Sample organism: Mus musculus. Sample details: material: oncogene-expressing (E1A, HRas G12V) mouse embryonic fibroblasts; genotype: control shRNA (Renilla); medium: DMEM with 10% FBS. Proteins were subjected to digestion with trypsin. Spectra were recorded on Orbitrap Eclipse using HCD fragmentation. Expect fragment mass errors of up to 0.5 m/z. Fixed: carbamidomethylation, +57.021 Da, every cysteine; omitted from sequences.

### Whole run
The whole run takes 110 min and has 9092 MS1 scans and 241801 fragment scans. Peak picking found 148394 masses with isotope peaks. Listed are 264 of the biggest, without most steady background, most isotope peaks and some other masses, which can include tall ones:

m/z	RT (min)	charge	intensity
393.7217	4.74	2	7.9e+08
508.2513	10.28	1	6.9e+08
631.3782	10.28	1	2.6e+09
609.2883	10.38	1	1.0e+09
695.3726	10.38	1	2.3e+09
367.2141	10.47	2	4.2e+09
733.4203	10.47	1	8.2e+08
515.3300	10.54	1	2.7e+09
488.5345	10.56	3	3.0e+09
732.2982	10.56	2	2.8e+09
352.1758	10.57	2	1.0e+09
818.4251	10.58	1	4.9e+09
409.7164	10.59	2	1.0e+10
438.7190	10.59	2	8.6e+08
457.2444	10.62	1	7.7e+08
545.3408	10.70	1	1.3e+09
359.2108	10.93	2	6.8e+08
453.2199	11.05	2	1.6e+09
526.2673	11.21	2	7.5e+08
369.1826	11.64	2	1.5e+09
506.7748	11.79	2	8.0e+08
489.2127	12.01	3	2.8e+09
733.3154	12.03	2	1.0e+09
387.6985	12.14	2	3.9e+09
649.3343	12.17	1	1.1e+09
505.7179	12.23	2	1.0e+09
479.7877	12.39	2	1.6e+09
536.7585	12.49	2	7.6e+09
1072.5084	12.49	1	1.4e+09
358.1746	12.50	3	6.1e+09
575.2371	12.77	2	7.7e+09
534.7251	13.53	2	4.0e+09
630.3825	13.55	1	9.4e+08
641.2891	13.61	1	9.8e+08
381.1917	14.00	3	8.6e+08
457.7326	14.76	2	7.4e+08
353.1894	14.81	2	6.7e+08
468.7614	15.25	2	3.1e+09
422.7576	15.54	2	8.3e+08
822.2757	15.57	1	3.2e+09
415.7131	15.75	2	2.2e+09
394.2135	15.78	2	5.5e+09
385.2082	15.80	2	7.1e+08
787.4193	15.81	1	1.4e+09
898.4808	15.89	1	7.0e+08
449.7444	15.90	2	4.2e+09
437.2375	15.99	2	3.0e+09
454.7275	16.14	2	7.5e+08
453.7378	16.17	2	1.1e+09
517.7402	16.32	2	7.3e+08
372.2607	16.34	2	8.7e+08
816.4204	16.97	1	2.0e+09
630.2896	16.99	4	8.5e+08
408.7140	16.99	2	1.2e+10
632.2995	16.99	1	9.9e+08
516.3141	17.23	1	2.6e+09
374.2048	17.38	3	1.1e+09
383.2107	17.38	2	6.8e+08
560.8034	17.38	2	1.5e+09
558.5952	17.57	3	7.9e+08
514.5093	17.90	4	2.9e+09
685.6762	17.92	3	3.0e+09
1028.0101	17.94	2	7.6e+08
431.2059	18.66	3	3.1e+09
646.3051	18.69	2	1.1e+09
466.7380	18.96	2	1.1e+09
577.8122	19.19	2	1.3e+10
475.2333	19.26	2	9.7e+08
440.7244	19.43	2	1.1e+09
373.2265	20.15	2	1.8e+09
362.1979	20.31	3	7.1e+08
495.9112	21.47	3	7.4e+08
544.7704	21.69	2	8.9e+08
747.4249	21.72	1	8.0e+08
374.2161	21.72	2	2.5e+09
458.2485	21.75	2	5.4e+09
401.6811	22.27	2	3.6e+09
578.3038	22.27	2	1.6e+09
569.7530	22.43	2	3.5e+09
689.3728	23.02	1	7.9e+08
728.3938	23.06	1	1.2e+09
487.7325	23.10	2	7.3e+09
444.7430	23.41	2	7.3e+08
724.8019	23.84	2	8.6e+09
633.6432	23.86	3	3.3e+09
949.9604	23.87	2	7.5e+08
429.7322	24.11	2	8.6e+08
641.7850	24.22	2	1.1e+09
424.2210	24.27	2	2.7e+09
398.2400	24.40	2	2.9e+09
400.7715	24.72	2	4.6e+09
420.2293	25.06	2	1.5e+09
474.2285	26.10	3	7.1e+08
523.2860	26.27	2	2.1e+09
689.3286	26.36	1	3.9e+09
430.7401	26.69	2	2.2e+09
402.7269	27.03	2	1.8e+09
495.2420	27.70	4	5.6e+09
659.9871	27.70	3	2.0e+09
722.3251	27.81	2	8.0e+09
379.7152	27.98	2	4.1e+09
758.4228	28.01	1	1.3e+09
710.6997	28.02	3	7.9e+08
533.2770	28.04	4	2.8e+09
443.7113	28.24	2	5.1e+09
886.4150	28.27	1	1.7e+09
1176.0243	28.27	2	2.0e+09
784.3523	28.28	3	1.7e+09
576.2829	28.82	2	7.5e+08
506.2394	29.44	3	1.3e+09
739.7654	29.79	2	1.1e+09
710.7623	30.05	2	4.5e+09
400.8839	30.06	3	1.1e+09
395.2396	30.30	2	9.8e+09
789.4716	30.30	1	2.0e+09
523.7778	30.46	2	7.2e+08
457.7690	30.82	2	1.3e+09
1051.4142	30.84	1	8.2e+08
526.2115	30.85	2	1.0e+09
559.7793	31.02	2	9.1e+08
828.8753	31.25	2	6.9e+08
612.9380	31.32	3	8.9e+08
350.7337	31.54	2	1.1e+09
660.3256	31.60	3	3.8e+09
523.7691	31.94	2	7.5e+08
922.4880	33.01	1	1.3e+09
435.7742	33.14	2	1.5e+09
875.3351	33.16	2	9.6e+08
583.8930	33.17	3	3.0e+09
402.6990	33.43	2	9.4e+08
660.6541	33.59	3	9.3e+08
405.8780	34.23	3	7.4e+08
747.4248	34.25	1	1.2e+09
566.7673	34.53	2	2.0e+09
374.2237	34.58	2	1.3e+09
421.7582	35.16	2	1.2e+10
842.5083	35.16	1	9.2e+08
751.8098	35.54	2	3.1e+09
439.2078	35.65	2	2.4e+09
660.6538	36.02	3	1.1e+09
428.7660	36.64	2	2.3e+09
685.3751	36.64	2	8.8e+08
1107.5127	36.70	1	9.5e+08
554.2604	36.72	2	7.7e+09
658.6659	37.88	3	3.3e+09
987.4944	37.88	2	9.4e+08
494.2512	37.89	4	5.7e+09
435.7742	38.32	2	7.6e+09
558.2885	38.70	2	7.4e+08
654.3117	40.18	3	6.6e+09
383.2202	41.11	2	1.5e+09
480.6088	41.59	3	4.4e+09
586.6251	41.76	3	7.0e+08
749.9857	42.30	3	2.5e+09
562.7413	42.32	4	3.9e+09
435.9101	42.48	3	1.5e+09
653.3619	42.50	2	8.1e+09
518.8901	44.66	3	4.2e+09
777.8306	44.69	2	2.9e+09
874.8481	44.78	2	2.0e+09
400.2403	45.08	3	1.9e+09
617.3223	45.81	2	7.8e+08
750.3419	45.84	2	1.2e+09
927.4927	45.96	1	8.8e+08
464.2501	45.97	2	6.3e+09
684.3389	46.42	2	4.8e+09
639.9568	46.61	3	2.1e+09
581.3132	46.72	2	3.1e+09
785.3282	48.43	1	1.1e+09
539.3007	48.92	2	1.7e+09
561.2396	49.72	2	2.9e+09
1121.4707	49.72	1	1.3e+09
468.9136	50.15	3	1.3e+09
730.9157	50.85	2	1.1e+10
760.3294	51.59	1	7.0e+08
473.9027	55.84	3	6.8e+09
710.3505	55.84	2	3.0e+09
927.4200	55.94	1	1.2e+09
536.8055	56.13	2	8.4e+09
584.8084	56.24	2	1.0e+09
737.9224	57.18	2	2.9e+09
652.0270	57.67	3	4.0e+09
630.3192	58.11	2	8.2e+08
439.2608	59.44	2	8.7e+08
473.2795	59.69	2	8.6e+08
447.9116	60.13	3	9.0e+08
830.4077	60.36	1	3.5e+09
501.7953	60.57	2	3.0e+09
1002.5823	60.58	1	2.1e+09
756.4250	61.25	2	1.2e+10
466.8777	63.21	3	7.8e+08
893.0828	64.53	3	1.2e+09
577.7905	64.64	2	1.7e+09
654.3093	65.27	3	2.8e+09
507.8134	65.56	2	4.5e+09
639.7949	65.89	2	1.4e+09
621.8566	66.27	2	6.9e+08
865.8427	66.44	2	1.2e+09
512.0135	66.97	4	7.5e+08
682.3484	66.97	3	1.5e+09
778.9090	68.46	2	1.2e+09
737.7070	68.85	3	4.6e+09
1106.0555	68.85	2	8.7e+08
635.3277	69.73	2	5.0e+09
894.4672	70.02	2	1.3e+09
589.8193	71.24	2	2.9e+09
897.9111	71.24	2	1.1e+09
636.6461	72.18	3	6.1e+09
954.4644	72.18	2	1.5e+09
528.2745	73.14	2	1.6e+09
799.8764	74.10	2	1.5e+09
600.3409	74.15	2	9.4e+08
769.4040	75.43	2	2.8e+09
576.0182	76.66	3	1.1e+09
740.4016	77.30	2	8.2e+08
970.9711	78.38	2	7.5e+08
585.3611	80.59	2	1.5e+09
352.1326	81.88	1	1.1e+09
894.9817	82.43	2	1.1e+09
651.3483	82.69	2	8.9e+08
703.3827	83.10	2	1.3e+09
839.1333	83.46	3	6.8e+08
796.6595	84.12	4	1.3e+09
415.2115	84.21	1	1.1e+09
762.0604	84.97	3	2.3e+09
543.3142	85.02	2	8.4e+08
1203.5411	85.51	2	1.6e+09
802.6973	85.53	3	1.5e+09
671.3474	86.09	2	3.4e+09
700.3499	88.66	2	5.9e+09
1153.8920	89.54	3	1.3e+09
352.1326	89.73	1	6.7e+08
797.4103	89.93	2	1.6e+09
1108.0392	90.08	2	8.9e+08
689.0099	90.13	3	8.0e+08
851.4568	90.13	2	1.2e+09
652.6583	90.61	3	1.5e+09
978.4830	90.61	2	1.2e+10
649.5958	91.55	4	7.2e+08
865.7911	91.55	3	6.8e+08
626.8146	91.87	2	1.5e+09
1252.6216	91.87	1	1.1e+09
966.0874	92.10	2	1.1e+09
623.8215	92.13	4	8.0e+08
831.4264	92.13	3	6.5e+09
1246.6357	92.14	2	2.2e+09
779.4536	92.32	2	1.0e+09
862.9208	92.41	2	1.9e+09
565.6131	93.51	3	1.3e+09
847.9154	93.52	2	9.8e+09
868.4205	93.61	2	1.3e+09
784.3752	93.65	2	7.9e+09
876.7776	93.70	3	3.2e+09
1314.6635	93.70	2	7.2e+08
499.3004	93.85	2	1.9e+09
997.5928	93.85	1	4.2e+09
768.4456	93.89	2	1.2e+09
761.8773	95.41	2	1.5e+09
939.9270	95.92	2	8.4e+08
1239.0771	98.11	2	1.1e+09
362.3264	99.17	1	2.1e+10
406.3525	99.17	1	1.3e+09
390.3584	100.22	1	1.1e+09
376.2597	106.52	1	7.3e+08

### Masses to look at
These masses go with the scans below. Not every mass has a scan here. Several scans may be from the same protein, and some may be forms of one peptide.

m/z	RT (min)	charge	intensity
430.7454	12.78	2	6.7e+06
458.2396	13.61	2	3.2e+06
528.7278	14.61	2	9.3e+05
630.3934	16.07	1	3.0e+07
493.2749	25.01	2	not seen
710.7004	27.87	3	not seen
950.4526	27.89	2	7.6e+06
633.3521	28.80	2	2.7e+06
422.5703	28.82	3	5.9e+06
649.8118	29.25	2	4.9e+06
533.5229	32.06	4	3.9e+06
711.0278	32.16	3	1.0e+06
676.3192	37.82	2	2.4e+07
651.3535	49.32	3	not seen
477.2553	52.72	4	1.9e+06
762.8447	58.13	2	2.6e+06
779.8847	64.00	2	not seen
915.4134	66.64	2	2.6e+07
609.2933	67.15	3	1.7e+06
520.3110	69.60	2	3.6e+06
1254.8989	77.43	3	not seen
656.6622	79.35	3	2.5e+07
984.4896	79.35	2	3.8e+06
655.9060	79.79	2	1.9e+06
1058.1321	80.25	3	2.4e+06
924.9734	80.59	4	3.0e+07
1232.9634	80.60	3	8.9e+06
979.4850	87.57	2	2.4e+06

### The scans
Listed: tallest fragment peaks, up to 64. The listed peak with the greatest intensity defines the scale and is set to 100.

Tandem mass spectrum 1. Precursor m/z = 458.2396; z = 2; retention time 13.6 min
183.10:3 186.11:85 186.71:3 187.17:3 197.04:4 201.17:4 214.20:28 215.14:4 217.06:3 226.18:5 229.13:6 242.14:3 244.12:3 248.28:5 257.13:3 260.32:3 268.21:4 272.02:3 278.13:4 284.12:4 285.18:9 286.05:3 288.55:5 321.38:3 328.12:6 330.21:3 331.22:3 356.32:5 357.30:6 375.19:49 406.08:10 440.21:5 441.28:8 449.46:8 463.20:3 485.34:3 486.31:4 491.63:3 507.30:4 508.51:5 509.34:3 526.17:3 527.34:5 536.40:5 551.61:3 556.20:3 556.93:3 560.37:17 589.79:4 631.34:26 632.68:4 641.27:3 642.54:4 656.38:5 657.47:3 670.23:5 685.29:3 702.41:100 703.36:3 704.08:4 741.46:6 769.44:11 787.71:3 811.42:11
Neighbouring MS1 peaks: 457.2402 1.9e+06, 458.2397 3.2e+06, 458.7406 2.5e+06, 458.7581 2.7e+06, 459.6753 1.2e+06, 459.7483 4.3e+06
Proposed sequence: NVAAGQPMK
Est. probability: 0.99
Protein: Ribosome quality control complex subunit NEMF (Nemf, Q8CCP0)
Ions assigned:
* 702.41 = y7
* 186.11 = a2
* 375.19 = y3
* 214.20 = b2
* 631.34 = y6
* 560.37 = y5
* 769.44 = b8
* 285.18 = b3
* 449.46 = precursor-H2O(2+)
* 357.30 = y3-H2O
* 356.32 = b4
* 278.13 = y2
* 486.31 = y4-NH3
* 268.21 = b3-NH3
* 703.36 = y7 13C
* 257.13 = a3

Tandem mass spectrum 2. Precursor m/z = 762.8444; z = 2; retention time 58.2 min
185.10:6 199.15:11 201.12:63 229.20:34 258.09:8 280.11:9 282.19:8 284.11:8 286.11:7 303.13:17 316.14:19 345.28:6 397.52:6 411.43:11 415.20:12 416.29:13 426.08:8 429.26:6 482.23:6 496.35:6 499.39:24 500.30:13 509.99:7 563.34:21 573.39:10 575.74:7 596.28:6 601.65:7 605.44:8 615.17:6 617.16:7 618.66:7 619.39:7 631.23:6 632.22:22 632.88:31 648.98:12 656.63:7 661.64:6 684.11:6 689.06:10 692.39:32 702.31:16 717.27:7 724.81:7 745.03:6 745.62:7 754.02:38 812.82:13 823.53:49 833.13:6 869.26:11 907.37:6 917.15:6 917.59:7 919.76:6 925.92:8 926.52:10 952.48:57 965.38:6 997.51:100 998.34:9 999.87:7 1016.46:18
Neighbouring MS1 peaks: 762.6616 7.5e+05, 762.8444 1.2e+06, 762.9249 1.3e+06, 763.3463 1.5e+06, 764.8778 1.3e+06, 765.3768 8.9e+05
Proposed sequence: PMSQEEMEFIQR
Est. probability: 0.99
Protein: Alpha-ketoglutarate dehydrogenase component 4 (Kgd4, Q9CQX8)
Ions assigned:
* 201.12 = a2
* 952.48 = y7
* 823.53 = y6
* 754.02 = precursor-H2O(2+)
* 229.20 = b2
* 692.39 = y5
* 563.34 = y4
* 316.14 = b3
* 303.13 = y2
* 702.31 = b6
* 416.29 = y3
* 648.98 = y10(2+)
* 573.39 = b5
* 605.44 = y9(2+)
* 286.11 = y2-NH3

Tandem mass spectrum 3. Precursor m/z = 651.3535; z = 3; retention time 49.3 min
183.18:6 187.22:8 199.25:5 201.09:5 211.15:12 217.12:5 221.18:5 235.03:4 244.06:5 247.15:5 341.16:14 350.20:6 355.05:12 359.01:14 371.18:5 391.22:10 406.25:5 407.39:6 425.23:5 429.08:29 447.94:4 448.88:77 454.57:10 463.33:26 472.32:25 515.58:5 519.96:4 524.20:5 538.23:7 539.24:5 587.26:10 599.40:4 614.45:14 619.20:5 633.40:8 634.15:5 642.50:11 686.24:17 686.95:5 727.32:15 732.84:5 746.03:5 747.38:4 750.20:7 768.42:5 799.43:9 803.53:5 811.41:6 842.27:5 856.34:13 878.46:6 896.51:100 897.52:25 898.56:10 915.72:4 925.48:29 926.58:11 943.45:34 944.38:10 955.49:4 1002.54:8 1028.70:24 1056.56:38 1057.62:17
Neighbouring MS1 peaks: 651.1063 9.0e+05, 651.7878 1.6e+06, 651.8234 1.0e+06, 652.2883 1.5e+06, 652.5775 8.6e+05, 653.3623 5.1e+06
Proposed sequence: LRETNLESLPLVDTHSK
Est. probability: 0.99
Protein: Vimentin (Vim, P20152)
Ions assigned:
* 896.51 = y8
* 448.88 = y8(2+)
* 1056.56 = b9
* 943.45 = b8
* 925.48 = b8-H2O
* 429.08 = b7(2+)
* 463.33 = b8-H2O(2+)
* 897.52 = y8 13C
* 472.32 = y4 or b8(2+)
* 686.24 = y6
* 1057.62 = b9 13C
* 727.32 = b6
* 614.45 = b5
* 856.34 = b7
* 926.58 = b8-H2O 13C
* 944.38 = b8 13C
* 587.26 = y5
* 799.43 = y7
* 878.46 = y8-H2O
* 217.12 = y2-NH3

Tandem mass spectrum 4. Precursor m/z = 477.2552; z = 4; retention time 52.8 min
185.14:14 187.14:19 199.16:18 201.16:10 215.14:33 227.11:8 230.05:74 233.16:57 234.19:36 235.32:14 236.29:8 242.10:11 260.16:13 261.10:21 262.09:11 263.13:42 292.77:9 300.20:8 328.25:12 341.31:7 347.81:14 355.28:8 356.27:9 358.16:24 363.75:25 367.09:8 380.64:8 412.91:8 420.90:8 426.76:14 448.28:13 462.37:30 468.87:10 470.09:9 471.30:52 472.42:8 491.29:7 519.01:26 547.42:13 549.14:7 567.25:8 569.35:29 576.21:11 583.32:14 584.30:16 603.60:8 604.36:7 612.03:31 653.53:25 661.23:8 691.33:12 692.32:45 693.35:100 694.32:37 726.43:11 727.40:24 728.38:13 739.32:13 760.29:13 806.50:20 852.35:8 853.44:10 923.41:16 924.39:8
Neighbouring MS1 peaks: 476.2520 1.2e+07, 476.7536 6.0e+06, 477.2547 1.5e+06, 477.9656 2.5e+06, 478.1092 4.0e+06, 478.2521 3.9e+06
Proposed sequence: IQHGFSGIPITATGTMGSK as its M+3 isotope
Est. probability: 0.90
Protein: Inosine-5'-monophosphate dehydrogenase 1 (Impdh1, P50096)
Ions assigned:
* 612.03 = b12(2+)
* 727.40 = b7
* 583.32 = b5
* 728.38 = b7 13C
* 242.10 = b2
* 576.21 = b11(2+)
* 853.44 = y9
* 661.23 = y14(2+)
* 420.90 = b8(2+)
* 341.31 = y7(2+)

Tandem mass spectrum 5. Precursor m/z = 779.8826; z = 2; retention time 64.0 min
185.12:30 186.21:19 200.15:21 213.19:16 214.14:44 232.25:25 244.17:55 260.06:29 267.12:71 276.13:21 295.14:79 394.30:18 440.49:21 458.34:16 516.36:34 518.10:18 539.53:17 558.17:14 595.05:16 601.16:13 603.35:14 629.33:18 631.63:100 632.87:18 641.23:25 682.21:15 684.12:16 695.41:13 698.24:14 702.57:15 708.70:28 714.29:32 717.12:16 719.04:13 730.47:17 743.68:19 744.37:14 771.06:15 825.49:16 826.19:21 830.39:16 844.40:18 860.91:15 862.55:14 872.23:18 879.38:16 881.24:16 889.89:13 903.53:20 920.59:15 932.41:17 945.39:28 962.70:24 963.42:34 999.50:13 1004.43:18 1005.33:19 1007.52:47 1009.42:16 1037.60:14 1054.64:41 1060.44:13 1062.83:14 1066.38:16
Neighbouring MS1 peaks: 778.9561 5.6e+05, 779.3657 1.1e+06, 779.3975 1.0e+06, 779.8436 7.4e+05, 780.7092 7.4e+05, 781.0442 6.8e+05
Proposed sequence: FFVGTYNVN(+0.98)GQSPK
Est. probability: 0.98
Protein: Type II inositol 1,4,5-trisphosphate 5-phosphatase (Inpp5b, Q8K337)
Ions assigned:
* 295.14 = b2
* 267.12 = a2
* 244.17 = y2
* 1007.52 = y9
* 516.36 = y5
* 394.30 = b3
* 844.40 = y8
* 730.47 = y7
* 771.06 = precursor-H2O(2+)

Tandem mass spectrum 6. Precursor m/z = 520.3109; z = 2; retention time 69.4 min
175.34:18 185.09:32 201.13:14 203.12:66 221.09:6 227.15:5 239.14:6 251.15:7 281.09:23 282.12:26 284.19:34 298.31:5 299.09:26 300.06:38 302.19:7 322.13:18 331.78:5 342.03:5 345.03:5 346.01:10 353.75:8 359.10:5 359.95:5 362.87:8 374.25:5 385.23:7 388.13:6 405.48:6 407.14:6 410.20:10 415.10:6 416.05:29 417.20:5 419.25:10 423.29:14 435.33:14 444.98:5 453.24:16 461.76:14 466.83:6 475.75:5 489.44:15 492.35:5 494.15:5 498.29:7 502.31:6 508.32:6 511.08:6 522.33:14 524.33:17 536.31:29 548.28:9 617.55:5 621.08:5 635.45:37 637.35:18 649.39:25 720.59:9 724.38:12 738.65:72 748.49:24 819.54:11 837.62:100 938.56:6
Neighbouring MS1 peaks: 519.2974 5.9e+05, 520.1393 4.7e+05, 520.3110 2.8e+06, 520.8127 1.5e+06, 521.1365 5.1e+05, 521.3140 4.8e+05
Proposed sequence: TTVTLAHLLA
Est. probability: 0.99
Protein: Protein FAM98B (Fam98b, Q80VD1)
Ions assigned:
* 837.62 = y8
* 738.65 = y7
* 203.12 = y2 or b2
* 284.19 = b3-H2O
* 185.09 = b2-H2O or y2-H2O
* 637.35 = y6
* 524.33 = y5
* 453.24 = y4
* 435.33 = y4-H2O
* 724.38 = b7
* 819.54 = b8-H2O or y8-H2O
* 419.25 = y8(2+) or b8(2+)
* 385.23 = b4-H2O
* 498.29 = b5-H2O
* 302.19 = b3
* 938.56 = y9
* 298.31 = y3-H2O

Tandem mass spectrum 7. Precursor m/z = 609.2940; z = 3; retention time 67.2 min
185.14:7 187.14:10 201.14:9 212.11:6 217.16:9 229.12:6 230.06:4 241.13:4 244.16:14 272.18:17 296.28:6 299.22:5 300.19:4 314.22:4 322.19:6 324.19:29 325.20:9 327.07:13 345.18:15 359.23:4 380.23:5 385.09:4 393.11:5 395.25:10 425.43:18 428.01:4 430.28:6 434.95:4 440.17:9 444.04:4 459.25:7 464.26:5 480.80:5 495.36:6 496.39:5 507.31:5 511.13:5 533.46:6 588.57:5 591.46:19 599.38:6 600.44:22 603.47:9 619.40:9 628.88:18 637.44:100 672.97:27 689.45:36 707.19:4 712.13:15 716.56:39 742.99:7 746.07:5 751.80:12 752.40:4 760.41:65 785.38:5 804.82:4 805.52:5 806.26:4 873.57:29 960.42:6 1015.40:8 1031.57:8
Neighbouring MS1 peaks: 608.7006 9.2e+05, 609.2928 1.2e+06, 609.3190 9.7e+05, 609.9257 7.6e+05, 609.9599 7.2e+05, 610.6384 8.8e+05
Proposed sequence: (-17.03)-QVLASAPTDNNLCHFR
Est. probability: 0.99
Protein: Pyrroline-5-carboxylate reductase 3 (Pycr3, Q9DCC4)
Ions assigned:
* 637.44 = y10(2+)
* 716.56 = y12(2+)
* 324.19 = b3
* 672.97 = y11(2+)
* 751.80 = y13(2+)
* 395.25 = b4
* 619.40 = y4
* 603.47 = precursor-H2O(3+)
* 459.25 = y3
* 322.19 = y2
* 960.42 = y7
* 296.28 = a3
* 464.26 = b5-H2O

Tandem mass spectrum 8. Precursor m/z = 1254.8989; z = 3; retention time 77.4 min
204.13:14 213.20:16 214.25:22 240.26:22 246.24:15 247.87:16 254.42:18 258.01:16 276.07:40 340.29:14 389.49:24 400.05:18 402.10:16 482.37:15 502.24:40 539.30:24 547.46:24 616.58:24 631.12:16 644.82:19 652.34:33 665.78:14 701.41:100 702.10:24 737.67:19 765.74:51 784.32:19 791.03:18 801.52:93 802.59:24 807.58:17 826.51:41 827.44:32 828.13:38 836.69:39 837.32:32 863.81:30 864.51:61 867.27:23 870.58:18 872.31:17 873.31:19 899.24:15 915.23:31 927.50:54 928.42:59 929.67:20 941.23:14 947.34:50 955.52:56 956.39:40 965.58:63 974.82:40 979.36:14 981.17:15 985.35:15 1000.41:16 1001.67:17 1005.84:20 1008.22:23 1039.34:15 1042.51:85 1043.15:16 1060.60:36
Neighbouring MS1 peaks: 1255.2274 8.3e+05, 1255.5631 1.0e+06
Proposed sequence: RPQFSPIESCQAEAAAASN(+0.98)GTGDEEDDGPAAELLEK as its M+1 isotope
Est. probability: 0.80
Other candidates: RPQFSPIESCQAEAAAASNGTGDEEDDGPAAELLEK as its M+2 isotope, 0.10
Protein: HEAT repeat-containing protein 3 (Heatr3, Q8BQM4)
Ions assigned for the first candidate:
* 701.41 = b12(2+)
* 801.52 = b14(2+)
* 1042.51 = y10 or b9
* 955.52 = b8
* 927.50 = y9
* 765.74 = b13(2+) or y14(2+)
* 826.51 = b7
* 502.24 = y4
* 956.39 = b8 13C
* 276.07 = y2
* 974.82 = y19(2+)
* 870.58 = y8
* 872.31 = b16(2+)
* 665.78 = b11(2+)

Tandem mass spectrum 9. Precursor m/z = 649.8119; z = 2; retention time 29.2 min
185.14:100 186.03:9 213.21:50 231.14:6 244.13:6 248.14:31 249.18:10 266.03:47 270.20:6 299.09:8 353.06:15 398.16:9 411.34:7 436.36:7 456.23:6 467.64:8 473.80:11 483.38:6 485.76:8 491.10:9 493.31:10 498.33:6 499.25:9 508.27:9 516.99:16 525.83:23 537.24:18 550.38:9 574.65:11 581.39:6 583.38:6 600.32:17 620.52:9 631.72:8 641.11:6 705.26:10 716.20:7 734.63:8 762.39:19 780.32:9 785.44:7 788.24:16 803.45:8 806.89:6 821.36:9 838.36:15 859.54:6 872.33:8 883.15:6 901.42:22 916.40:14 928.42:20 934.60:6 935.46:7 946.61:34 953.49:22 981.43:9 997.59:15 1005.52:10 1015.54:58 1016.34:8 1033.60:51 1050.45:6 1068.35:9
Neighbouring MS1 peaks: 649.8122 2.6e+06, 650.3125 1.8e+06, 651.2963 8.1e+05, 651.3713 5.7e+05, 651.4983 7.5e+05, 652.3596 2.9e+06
Proposed sequence: VLGQLHGGPSSCS
Est. probability: 0.99
Protein: Protease 1 (P15636, Achromobacter lyticus), a common contaminant
Ions assigned:
* 185.14 = a2
* 1015.54 = b11-H2O
* 1033.60 = b11
* 213.21 = b2
* 266.03 = y2
* 946.61 = b10
* 248.14 = y2-H2O
* 901.42 = y9
* 928.42 = b10-H2O
* 762.39 = b8
* 537.24 = y5
* 600.32 = y12(2+)
* 788.24 = y8
* 353.06 = y3
* 705.26 = b7
* 493.31 = b5-H2O
* 398.16 = b4
* 1016.34 = b11-H2O 13C
* 483.38 = a5
* 859.54 = b9
* 270.20 = b3

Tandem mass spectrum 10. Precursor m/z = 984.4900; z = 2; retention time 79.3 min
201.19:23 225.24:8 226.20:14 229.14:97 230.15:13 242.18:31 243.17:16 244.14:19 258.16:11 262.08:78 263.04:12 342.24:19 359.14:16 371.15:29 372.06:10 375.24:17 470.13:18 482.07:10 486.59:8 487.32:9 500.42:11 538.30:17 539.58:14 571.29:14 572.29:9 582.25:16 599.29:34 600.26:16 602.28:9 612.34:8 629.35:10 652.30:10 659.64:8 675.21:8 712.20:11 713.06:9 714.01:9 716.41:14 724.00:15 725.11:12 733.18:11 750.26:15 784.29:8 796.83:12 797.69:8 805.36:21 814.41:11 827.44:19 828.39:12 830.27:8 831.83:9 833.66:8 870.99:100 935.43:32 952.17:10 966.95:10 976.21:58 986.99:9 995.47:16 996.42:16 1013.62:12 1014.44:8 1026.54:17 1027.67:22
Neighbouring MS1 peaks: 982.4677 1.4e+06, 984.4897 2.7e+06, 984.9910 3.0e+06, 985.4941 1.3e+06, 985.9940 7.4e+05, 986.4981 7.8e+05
Proposed sequence: VELQELN(+0.98)DRFANYIDK
Est. probability: 0.90
Protein: Vimentin (Vim, P20152)
Ions assigned:
* 229.14 = b2
* 262.08 = y2
* 599.29 = b5
* 935.43 = y15(2+)
* 201.19 = a2
* 827.44 = b7
* 342.24 = b3
* 244.14 = y2-H2O
* 470.13 = b4
* 375.24 = y3
* 538.30 = y4
* 1026.54 = y8
* 582.25 = b5-NH3
* 600.26 = b5 13C
* 571.29 = a5 or y9(2+)
* 828.39 = b7 13C
* 652.30 = y5

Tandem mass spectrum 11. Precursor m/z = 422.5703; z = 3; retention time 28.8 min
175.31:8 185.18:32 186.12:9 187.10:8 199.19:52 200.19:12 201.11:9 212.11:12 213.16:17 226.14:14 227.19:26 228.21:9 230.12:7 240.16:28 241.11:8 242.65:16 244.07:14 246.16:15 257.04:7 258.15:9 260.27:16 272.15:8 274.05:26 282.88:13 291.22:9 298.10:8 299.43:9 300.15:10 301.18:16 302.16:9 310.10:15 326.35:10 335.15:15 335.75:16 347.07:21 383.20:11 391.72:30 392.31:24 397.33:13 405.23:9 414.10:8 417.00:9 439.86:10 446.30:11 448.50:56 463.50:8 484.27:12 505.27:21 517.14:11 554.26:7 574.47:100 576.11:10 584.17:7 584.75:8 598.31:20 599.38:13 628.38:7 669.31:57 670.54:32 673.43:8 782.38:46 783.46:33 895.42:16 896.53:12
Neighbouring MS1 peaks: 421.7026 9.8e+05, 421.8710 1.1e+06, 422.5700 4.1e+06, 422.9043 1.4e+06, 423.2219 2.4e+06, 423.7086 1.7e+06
Proposed sequence: GTVIIIANHGDR
Est. probability: 0.99
Protein: UTP--glucose-1-phosphate uridylyltransferase (Ugp2, Q91ZJ5)
Ions assigned:
* 669.31 = y6
* 448.50 = y8(2+)
* 782.38 = y7
* 391.72 = y7(2+) or b8(2+)
* 505.27 = y9(2+)
* 347.07 = y3
* 598.31 = y5
* 242.65 = y4(2+) or b5(2+)
* 895.42 = y8
* 335.15 = y6(2+) or b7(2+)
* 484.27 = b5 or y4
* 258.15 = b3
* 272.15 = y2-H2O
* 230.12 = a3
* 554.26 = y10(2+)

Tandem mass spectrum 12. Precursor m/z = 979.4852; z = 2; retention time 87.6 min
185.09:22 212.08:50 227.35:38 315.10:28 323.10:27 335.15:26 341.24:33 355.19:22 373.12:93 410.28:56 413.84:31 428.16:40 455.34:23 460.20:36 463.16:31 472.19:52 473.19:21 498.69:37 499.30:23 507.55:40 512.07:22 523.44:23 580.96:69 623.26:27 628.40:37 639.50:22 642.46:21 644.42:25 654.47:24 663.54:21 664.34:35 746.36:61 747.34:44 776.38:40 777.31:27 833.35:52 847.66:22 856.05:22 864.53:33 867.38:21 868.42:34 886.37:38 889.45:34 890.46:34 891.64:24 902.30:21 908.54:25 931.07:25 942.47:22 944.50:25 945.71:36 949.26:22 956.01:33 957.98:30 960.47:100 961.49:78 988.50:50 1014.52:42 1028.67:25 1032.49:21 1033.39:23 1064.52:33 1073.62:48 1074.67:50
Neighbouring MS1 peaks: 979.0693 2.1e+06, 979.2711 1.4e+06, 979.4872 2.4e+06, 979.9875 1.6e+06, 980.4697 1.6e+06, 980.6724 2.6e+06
Proposed sequence: NPESITNEIALLEAQCR
Est. probability: 0.99
Protein: Structural maintenance of chromosomes protein 4 (Smc4, Q8CG47)
Ions assigned:
* 960.47 = y8
* 961.49 = y8 13C
* 212.08 = b2
* 1073.62 = y9
* 776.38 = y6
* 428.16 = b4
* 889.45 = y7
* 341.24 = b3
* 463.16 = y3
* 323.10 = b3-H2O
* 335.15 = y2
* 942.47 = y8-H2O
* 867.38 = b8-H2O

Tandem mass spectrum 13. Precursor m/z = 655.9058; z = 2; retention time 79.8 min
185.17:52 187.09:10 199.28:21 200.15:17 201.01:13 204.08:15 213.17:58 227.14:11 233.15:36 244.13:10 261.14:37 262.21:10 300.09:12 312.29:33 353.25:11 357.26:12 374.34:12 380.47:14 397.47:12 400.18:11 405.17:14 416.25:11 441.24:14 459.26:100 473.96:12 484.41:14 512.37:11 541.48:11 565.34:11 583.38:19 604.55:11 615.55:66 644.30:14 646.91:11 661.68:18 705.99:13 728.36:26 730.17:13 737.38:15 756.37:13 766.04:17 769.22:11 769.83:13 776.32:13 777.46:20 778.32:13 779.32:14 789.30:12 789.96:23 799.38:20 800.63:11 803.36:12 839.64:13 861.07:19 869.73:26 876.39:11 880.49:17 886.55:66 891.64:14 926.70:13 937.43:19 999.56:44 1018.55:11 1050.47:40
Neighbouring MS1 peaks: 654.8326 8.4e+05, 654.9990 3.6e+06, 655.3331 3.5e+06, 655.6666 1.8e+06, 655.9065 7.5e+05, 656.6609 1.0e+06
Proposed sequence: LVVLSALGVPGTGK
Est. probability: 0.99
Protein: Up-regulator of cell proliferation (Urgcp, Q5NCI0)
Ions assigned:
* 459.26 = y5
* 615.55 = y7
* 886.55 = y10
* 213.17 = b2
* 185.17 = a2
* 999.56 = y11
* 312.29 = b3
* 728.36 = y8
* 799.38 = y9
* 583.38 = b6
* 204.08 = y2
* 441.24 = y5-H2O
* 484.41 = a5
* 565.34 = b6-H2O
* 646.91 = precursor-H2O(2+)
* 512.37 = b5
* 187.09 = y2-NH3

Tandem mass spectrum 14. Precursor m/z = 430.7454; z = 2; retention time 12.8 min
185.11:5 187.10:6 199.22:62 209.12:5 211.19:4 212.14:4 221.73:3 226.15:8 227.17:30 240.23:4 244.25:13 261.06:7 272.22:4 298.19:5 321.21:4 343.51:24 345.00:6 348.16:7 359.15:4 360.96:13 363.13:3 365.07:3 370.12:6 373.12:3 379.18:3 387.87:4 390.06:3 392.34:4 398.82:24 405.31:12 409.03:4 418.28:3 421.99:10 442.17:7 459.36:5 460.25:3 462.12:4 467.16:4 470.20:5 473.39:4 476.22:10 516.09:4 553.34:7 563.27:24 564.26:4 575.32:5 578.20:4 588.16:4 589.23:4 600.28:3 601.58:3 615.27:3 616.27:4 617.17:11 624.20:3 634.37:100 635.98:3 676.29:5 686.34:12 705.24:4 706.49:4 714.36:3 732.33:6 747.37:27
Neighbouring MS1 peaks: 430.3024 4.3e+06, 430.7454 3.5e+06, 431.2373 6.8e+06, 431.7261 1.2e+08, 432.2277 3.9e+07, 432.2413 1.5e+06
Proposed sequence: LLASAGSNK
Est. probability: 0.99
Protein: Ribosome quality control complex subunit NEMF (Nemf, Q8CCP0)
Ions assigned:
* 634.37 = y7
* 199.22 = a2
* 227.17 = b2
* 747.37 = y8
* 563.27 = y6
* 405.31 = y4
* 686.34 = a8
* 421.99 = precursor-H2O(2+)
* 476.22 = y5
* 348.16 = y3
* 261.06 = y2
* 209.12 = b2-H2O
* 298.19 = b3
* 616.27 = y7-H2O
* 564.26 = y6 13C
* 714.36 = b8
* 600.28 = b7

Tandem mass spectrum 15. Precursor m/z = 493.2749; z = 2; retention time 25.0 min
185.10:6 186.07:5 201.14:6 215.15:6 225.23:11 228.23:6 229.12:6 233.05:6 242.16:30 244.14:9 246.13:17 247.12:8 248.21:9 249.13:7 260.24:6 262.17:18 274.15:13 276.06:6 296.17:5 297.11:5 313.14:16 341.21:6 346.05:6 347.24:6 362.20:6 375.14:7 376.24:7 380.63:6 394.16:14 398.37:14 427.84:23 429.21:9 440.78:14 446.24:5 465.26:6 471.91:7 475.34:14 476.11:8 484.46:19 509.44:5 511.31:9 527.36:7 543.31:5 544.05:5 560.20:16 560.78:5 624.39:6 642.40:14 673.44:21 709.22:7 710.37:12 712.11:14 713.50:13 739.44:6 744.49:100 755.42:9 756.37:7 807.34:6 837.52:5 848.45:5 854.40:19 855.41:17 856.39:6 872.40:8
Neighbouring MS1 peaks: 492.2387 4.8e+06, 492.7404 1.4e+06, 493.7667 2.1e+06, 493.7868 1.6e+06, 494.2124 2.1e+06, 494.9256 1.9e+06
Proposed sequence: LQALNAEAR
Est. probability: 0.99
Protein: Up-regulator of cell proliferation (Urgcp, Q5NCI0)
Ions assigned:
* 744.49 = y7
* 242.16 = b2
* 673.44 = y6
* 484.46 = precursor-H2O(2+)
* 854.40 = y8-H2O
* 246.13 = y2
* 313.14 = b3
* 560.20 = y5
* 225.23 = b2-NH3
* 429.21 = y4-NH3
* 872.40 = y8
* 375.14 = y3
* 229.12 = y2-NH3
* 228.23 = y2-H2O
* 446.24 = y4
* 543.31 = y5-NH3
* 296.17 = b3-NH3

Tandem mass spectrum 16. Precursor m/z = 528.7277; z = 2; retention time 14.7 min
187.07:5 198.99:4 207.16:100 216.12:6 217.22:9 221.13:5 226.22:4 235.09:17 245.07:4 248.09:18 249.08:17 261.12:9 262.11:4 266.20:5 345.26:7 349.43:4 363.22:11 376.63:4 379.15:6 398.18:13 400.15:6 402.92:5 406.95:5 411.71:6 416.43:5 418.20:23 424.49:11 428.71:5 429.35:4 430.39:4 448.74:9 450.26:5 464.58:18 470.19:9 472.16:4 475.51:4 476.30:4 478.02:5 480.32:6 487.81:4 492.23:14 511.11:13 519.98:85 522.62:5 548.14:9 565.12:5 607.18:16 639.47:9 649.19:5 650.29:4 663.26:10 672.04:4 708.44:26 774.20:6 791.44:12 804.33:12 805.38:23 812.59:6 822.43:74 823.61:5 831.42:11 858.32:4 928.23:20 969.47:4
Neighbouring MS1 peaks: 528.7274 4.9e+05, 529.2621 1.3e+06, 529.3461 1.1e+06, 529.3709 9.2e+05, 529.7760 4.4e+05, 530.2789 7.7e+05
Proposed sequence: SFNTDEDTK
Est. probability: 0.99
Protein: UTP--glucose-1-phosphate uridylyltransferase (Ugp2, Q91ZJ5)
Ions assigned:
* 207.16 = a2
* 519.98 = precursor-H2O(2+)
* 822.43 = y7
* 708.44 = y6
* 805.38 = y7-NH3
* 248.09 = y2
* 235.09 = b2
* 607.18 = y5
* 492.23 = y4
* 804.33 = y7-H2O
* 363.22 = y3
* 217.22 = b2-H2O
* 548.14 = b5-NH3
* 345.26 = y3-H2O
* 411.71 = y7(2+)
* 450.26 = b4
* 823.61 = y7 13C
* 565.12 = b5
* 969.47 = y8

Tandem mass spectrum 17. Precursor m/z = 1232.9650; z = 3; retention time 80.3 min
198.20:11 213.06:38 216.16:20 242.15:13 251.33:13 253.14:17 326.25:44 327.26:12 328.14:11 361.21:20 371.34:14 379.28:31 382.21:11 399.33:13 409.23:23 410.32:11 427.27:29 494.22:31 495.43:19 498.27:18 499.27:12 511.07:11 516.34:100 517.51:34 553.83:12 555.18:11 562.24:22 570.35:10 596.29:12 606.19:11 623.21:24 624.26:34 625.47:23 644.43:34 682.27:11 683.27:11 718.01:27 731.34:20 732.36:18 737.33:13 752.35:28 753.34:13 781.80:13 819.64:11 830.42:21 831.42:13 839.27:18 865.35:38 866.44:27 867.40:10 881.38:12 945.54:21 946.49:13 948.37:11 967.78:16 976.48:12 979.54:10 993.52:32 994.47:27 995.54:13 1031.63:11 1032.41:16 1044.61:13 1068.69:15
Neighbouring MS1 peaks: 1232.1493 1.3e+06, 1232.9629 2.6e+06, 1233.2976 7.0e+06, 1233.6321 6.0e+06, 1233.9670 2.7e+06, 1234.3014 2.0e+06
Proposed sequence: KLHDEEIQELQAQIQEQHVQIDVDVSKPDLTA
Est. probability: 0.99
Protein: Vimentin (Vim, P20152)
Ions assigned:
* 516.34 = y5
* 865.35 = b7
* 644.43 = y6
* 517.51 = y5 13C
* 993.52 = b8
* 379.28 = b3
* 494.22 = b4
* 752.35 = b6
* 718.01 = b12(2+)
* 623.21 = b5
* 830.42 = y8
* 945.54 = y9
* 361.21 = b3-H2O
* 731.34 = y7
* 498.27 = y5-H2O
* 946.49 = y9 13C
* 753.34 = b6 13C
* 831.42 = y8 13C
* 1044.61 = y10
* 242.15 = b2
* 976.48 = b8-NH3

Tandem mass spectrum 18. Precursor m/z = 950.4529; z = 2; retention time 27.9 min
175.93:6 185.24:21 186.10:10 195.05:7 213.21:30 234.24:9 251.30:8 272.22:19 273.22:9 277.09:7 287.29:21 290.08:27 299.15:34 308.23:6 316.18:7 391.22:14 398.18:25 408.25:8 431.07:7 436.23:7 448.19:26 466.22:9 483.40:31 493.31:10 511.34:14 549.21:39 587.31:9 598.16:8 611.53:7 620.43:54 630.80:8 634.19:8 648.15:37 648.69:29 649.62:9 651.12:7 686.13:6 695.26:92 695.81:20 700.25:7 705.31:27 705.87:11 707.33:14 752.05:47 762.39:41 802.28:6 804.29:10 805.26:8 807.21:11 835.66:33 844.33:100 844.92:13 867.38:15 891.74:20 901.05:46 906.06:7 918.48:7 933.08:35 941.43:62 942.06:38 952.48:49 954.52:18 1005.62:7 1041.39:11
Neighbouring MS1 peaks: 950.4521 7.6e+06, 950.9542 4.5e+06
Relative to scan 9, this peptide measures about 601.28 Da heavier. The peaks in common include scan 9's b2, b4, b7 and b8. Shifted by that mass, divided by the ion's charge: that scan's y2 to 867.38 (y8 here), y12(2+) to 901.05 (y18(2+) here).
Proposed sequence: VLGQLHGGPSSCSATGTN(+0.98)R
Est. probability: 0.90
Protein: Protease 1 (P15636, Achromobacter lyticus), a common contaminant
Ions assigned:
* 844.33 = y17(2+)
* 695.26 = y14(2+)
* 941.43 = precursor-H2O(2+)
* 620.43 = y6 or a6
* 752.05 = y15(2+)
* 901.05 = y18(2+)
* 762.39 = b8
* 549.21 = y5
* 213.21 = b2
* 705.31 = b7
* 290.08 = y2
* 448.19 = y4
* 398.18 = b4
* 185.24 = a2
* 867.38 = y8
* 391.22 = y3
* 511.34 = b5
* 707.33 = y7
* 1041.39 = y10
* 493.31 = b5-H2O
* 598.16 = y12(2+)
* 918.48 = a10
* 195.05 = b2-H2O
* 431.07 = y4-NH3

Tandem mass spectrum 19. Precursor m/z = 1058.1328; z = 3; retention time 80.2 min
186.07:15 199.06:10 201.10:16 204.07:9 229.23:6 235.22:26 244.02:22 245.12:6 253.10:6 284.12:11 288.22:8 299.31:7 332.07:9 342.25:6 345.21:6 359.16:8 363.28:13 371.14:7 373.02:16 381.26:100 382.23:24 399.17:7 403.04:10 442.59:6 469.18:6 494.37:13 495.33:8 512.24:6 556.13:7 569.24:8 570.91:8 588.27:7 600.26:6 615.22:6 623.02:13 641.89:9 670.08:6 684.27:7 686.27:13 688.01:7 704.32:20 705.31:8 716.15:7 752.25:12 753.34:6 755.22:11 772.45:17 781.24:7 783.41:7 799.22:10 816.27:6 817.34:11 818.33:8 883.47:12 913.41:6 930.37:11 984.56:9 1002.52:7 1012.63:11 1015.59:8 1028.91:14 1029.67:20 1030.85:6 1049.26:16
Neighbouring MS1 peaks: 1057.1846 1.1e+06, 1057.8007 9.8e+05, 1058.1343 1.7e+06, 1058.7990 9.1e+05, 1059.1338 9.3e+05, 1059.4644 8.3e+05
Proposed sequence: TAAESEDILANAN(+0.98)GDDLVEDDEMEEIPHK as its M+1 isotope
Est. probability: 0.80
Other candidates: TAAESEDILAN(+0.98)ANGDDLVEDDEMEEIPHK as its M+1 isotope, 0.10
Protein: HEAT repeat-containing protein 3 (Heatr3, Q8BQM4)
Ions assigned for the first candidate:
* 381.26 = y3
* 382.23 = y3 13C
* 244.02 = b3
* 704.32 = b7
* 373.02 = b4
* 1028.91 = y18(2+)
* 494.37 = y4
* 883.47 = y7
* 752.25 = y6
* 930.37 = b9
* 284.12 = y2
* 817.34 = b8
* 1012.63 = y8
* 799.22 = b8-H2O
* 705.31 = b7 13C
* 753.34 = y6 13C

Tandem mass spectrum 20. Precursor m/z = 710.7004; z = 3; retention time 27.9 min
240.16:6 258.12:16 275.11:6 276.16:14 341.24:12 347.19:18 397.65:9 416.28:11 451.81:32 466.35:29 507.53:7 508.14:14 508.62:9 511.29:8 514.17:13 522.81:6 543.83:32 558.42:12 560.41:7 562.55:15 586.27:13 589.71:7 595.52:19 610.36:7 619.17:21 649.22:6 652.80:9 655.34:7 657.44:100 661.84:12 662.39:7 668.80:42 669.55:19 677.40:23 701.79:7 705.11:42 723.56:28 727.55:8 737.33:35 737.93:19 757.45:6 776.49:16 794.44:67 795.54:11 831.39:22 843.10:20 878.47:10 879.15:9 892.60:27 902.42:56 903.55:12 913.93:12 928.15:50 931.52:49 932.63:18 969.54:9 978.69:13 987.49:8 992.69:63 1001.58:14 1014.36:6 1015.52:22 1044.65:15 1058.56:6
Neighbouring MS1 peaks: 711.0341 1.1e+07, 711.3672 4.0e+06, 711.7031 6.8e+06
Proposed sequence: RDQNYPGAIAIHHPNVAEK
Est. probability: 0.99
Protein: Protease 1 (P15636, Achromobacter lyticus), a common contaminant
Ions assigned:
* 657.44 = y6
* 794.44 = y7
* 992.69 = b18(2+)
* 902.42 = b8
* 928.15 = b17(2+)
* 931.52 = y8
* 705.11 = precursor-H2O(3+)
* 668.80 = b12(2+)
* 737.33 = b13(2+)
* 451.81 = b8(2+)
* 543.83 = b10(2+)
* 466.35 = y8(2+)
* 892.60 = b16(2+)
* 677.40 = b5
* 831.39 = b7
* 1015.52 = b9
* 843.10 = b15(2+)
* 347.19 = y3
* 932.63 = y8 13C
* 258.12 = b4(2+) or y2-H2O
* 1044.65 = y9
* 276.16 = y2
* 508.14 = b9(2+)
* 978.69 = y18-H2O(2+)
* 514.17 = b4
* 558.42 = y10(2+)
* 903.55 = b8 13C
* 416.28 = b7(2+)
* 795.54 = y7 13C
* 727.55 = y14(2+)
* 987.49 = y18(2+)
* 560.41 = y5
* 522.81 = y9(2+)

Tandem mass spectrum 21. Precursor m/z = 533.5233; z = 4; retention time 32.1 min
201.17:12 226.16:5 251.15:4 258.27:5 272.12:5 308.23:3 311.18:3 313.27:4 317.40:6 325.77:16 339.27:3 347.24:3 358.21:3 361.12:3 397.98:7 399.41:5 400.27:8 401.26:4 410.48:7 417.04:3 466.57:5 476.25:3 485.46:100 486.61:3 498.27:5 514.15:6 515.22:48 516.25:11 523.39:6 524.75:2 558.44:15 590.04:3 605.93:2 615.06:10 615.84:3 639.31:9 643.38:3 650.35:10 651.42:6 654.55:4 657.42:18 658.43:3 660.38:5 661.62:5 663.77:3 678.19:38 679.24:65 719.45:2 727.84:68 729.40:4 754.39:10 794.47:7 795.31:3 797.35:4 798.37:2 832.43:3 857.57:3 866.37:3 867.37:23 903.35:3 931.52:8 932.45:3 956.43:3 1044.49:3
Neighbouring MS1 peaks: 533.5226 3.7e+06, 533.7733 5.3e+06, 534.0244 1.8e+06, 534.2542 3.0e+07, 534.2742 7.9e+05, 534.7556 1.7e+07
Against scan 20, this peptide measures about 0.98 Da heavier. Recurring here: that scan's y3, y6, y7, y8, y10(2+) and y14(2+).
Proposed sequence: RDQN(+0.98)YPGAIAIHHPNVAEK
Est. probability: 0.85
Other candidates: RDQ(+0.98)NYPGAIAIHHPNVAEK, 0.05
Protein: Protease 1 (P15636, Achromobacter lyticus), a common contaminant
Ions assigned for the first candidate:
* 485.46 = y14(3+)
* 727.84 = y14(2+)
* 679.24 = y13(2+)
* 515.22 = b4
* 678.19 = b5
* 657.42 = y6
* 558.44 = y10(2+)
* 516.25 = b4 13C
* 650.35 = y12(2+) or a5
* 615.06 = y11(2+)
* 639.31 = y6-H2O
* 400.27 = b3
* 931.52 = y8
* 794.47 = y7
* 498.27 = b4-NH3
* 272.12 = b2
* 658.43 = y6 13C
* 832.43 = b7
* 932.45 = y8 13C
* 903.35 = b8
* 347.24 = y3
* 795.31 = y7 13C

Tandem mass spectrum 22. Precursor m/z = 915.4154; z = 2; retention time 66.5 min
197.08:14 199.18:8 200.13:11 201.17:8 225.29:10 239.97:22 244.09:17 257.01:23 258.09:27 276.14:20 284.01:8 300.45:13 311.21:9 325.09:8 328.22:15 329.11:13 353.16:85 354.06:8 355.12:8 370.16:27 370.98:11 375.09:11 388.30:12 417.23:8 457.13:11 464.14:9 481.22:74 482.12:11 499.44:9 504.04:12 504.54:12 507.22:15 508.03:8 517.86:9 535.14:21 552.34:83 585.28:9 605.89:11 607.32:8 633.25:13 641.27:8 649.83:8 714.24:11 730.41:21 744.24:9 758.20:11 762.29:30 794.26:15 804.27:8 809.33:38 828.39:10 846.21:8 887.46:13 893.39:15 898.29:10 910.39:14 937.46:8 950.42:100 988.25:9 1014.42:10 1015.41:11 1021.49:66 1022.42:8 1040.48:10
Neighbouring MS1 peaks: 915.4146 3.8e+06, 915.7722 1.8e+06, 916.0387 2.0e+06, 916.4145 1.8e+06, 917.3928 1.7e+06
Proposed sequence: (-17.03)-QLQQAQEAGMEEEVEK
Est. probability: 0.99
Protein: Flap endonuclease 1 (Fen1, Q8C5X6)
Ions assigned:
* 950.42 = y8
* 353.16 = b3
* 552.34 = b5
* 481.22 = b4
* 1021.49 = y9
* 809.33 = b7
* 762.29 = y6
* 258.09 = y2-H2O
* 535.14 = b5-NH3
* 276.14 = y2
* 893.39 = y7
* 197.08 = a2
* 633.25 = y5
* 375.09 = y3
* 482.12 = b4 13C
* 1040.48 = a10
* 464.14 = b4-NH3
* 937.46 = b9
* 325.09 = a3
* 1022.42 = y9 13C
* 354.06 = b3 13C

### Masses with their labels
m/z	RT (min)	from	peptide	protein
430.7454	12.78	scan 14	LLASAGSNK	Nemf
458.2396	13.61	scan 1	NVAAGQPMK	Nemf
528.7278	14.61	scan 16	SFNTDEDTK	Ugp2
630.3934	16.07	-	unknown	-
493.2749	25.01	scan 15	LQALNAEAR	Urgcp
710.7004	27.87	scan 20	RDQNYPGAIAIHHPNVAEK	Protease 1 (P15636) of Achromobacter lyticus, a contaminant
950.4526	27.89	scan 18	VLGQLHGGPSSCSATGTN(+0.98)R	Protease 1 (P15636) of Achromobacter lyticus, a contaminant
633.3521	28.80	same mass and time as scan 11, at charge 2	GTVIIIANHGDR	Ugp2
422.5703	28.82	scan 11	GTVIIIANHGDR	Ugp2
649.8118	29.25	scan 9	VLGQLHGGPSSCS	Protease 1 (P15636) of Achromobacter lyticus, a contaminant
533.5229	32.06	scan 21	RDQN(+0.98)YPGAIAIHHPNVAEK (site uncertain)	Protease 1 (P15636) of Achromobacter lyticus, a contaminant
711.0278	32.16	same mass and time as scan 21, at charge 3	RDQN(+0.98)YPGAIAIHHPNVAEK (site uncertain)	Protease 1 (P15636) of Achromobacter lyticus, a contaminant
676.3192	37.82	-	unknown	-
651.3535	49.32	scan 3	LRETNLESLPLVDTHSK	Vim
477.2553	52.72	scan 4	IQHGFSGIPITATGTMGSK as its M+3 isotope	Impdh1
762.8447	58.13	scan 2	PMSQEEMEFIQR	Kgd4
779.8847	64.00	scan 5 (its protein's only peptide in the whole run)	FFVGTYNVN(+0.98)GQSPK	Inpp5b (rests on one peptide)
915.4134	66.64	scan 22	(-17.03)-QLQQAQEAGMEEEVEK	Fen1
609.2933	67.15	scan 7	(-17.03)-QVLASAPTDNNLCHFR	Pycr3
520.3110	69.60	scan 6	TTVTLAHLLA	Fam98b
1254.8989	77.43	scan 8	RPQFSPIESCQAEAAAASN(+0.98)GTGDEEDDGPAAELLEK as its M+1 isotope (uncertain)	Heatr3
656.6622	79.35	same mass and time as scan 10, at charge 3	VELQELN(+0.98)DRFANYIDK	Vim
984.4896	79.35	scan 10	VELQELN(+0.98)DRFANYIDK	Vim
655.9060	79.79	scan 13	LVVLSALGVPGTGK	Urgcp
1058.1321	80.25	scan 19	TAAESEDILANAN(+0.98)GDDLVEDDEMEEIPHK as its M+1 isotope (uncertain)	Heatr3
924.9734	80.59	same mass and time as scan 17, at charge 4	KLHDEEIQELQAQIQEQHVQIDVDVSKPDLTA	Vim
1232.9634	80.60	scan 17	KLHDEEIQELQAQIQEQHVQIDVDVSKPDLTA	Vim
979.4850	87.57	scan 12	NPESITNEIALLEAQCR	Smc4

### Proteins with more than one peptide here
- Scans 1 and 14: 2 peptides of Ribosome quality control complex subunit NEMF (Nemf, Q8CCP0). These scans cover residues 850-858 and 886-894 of its 1064 residues.
- Scans 3, 10 and 17: 3 peptides of Vimentin (Vim, P20152). These scans cover residues 105-120, 236-267 and 423-439 of its 466 residues.
- Scans 8 and 19: 2 peptides of HEAT repeat-containing protein 3 (Heatr3, Q8BQM4). These scans cover residues 11-46 and 304-332 of its 679 residues.
- Scans 9, 18, 20 and 21: 3 peptides of Protease 1 (P15636, Achromobacter lyticus), a common contaminant. These scans cover residues 342-360 and 410-428 of its 653 residues.
- Scans 11 and 16: 2 peptides of UTP--glucose-1-phosphate uridylyltransferase (Ugp2, Q91ZJ5). These scans cover residues 164-172 and 474-485 of its 508 residues.
- Scans 13 and 15: 2 peptides of Up-regulator of cell proliferation (Urgcp, Q5NCI0). These scans cover residues 122-130 and 692-705 of its 926 residues.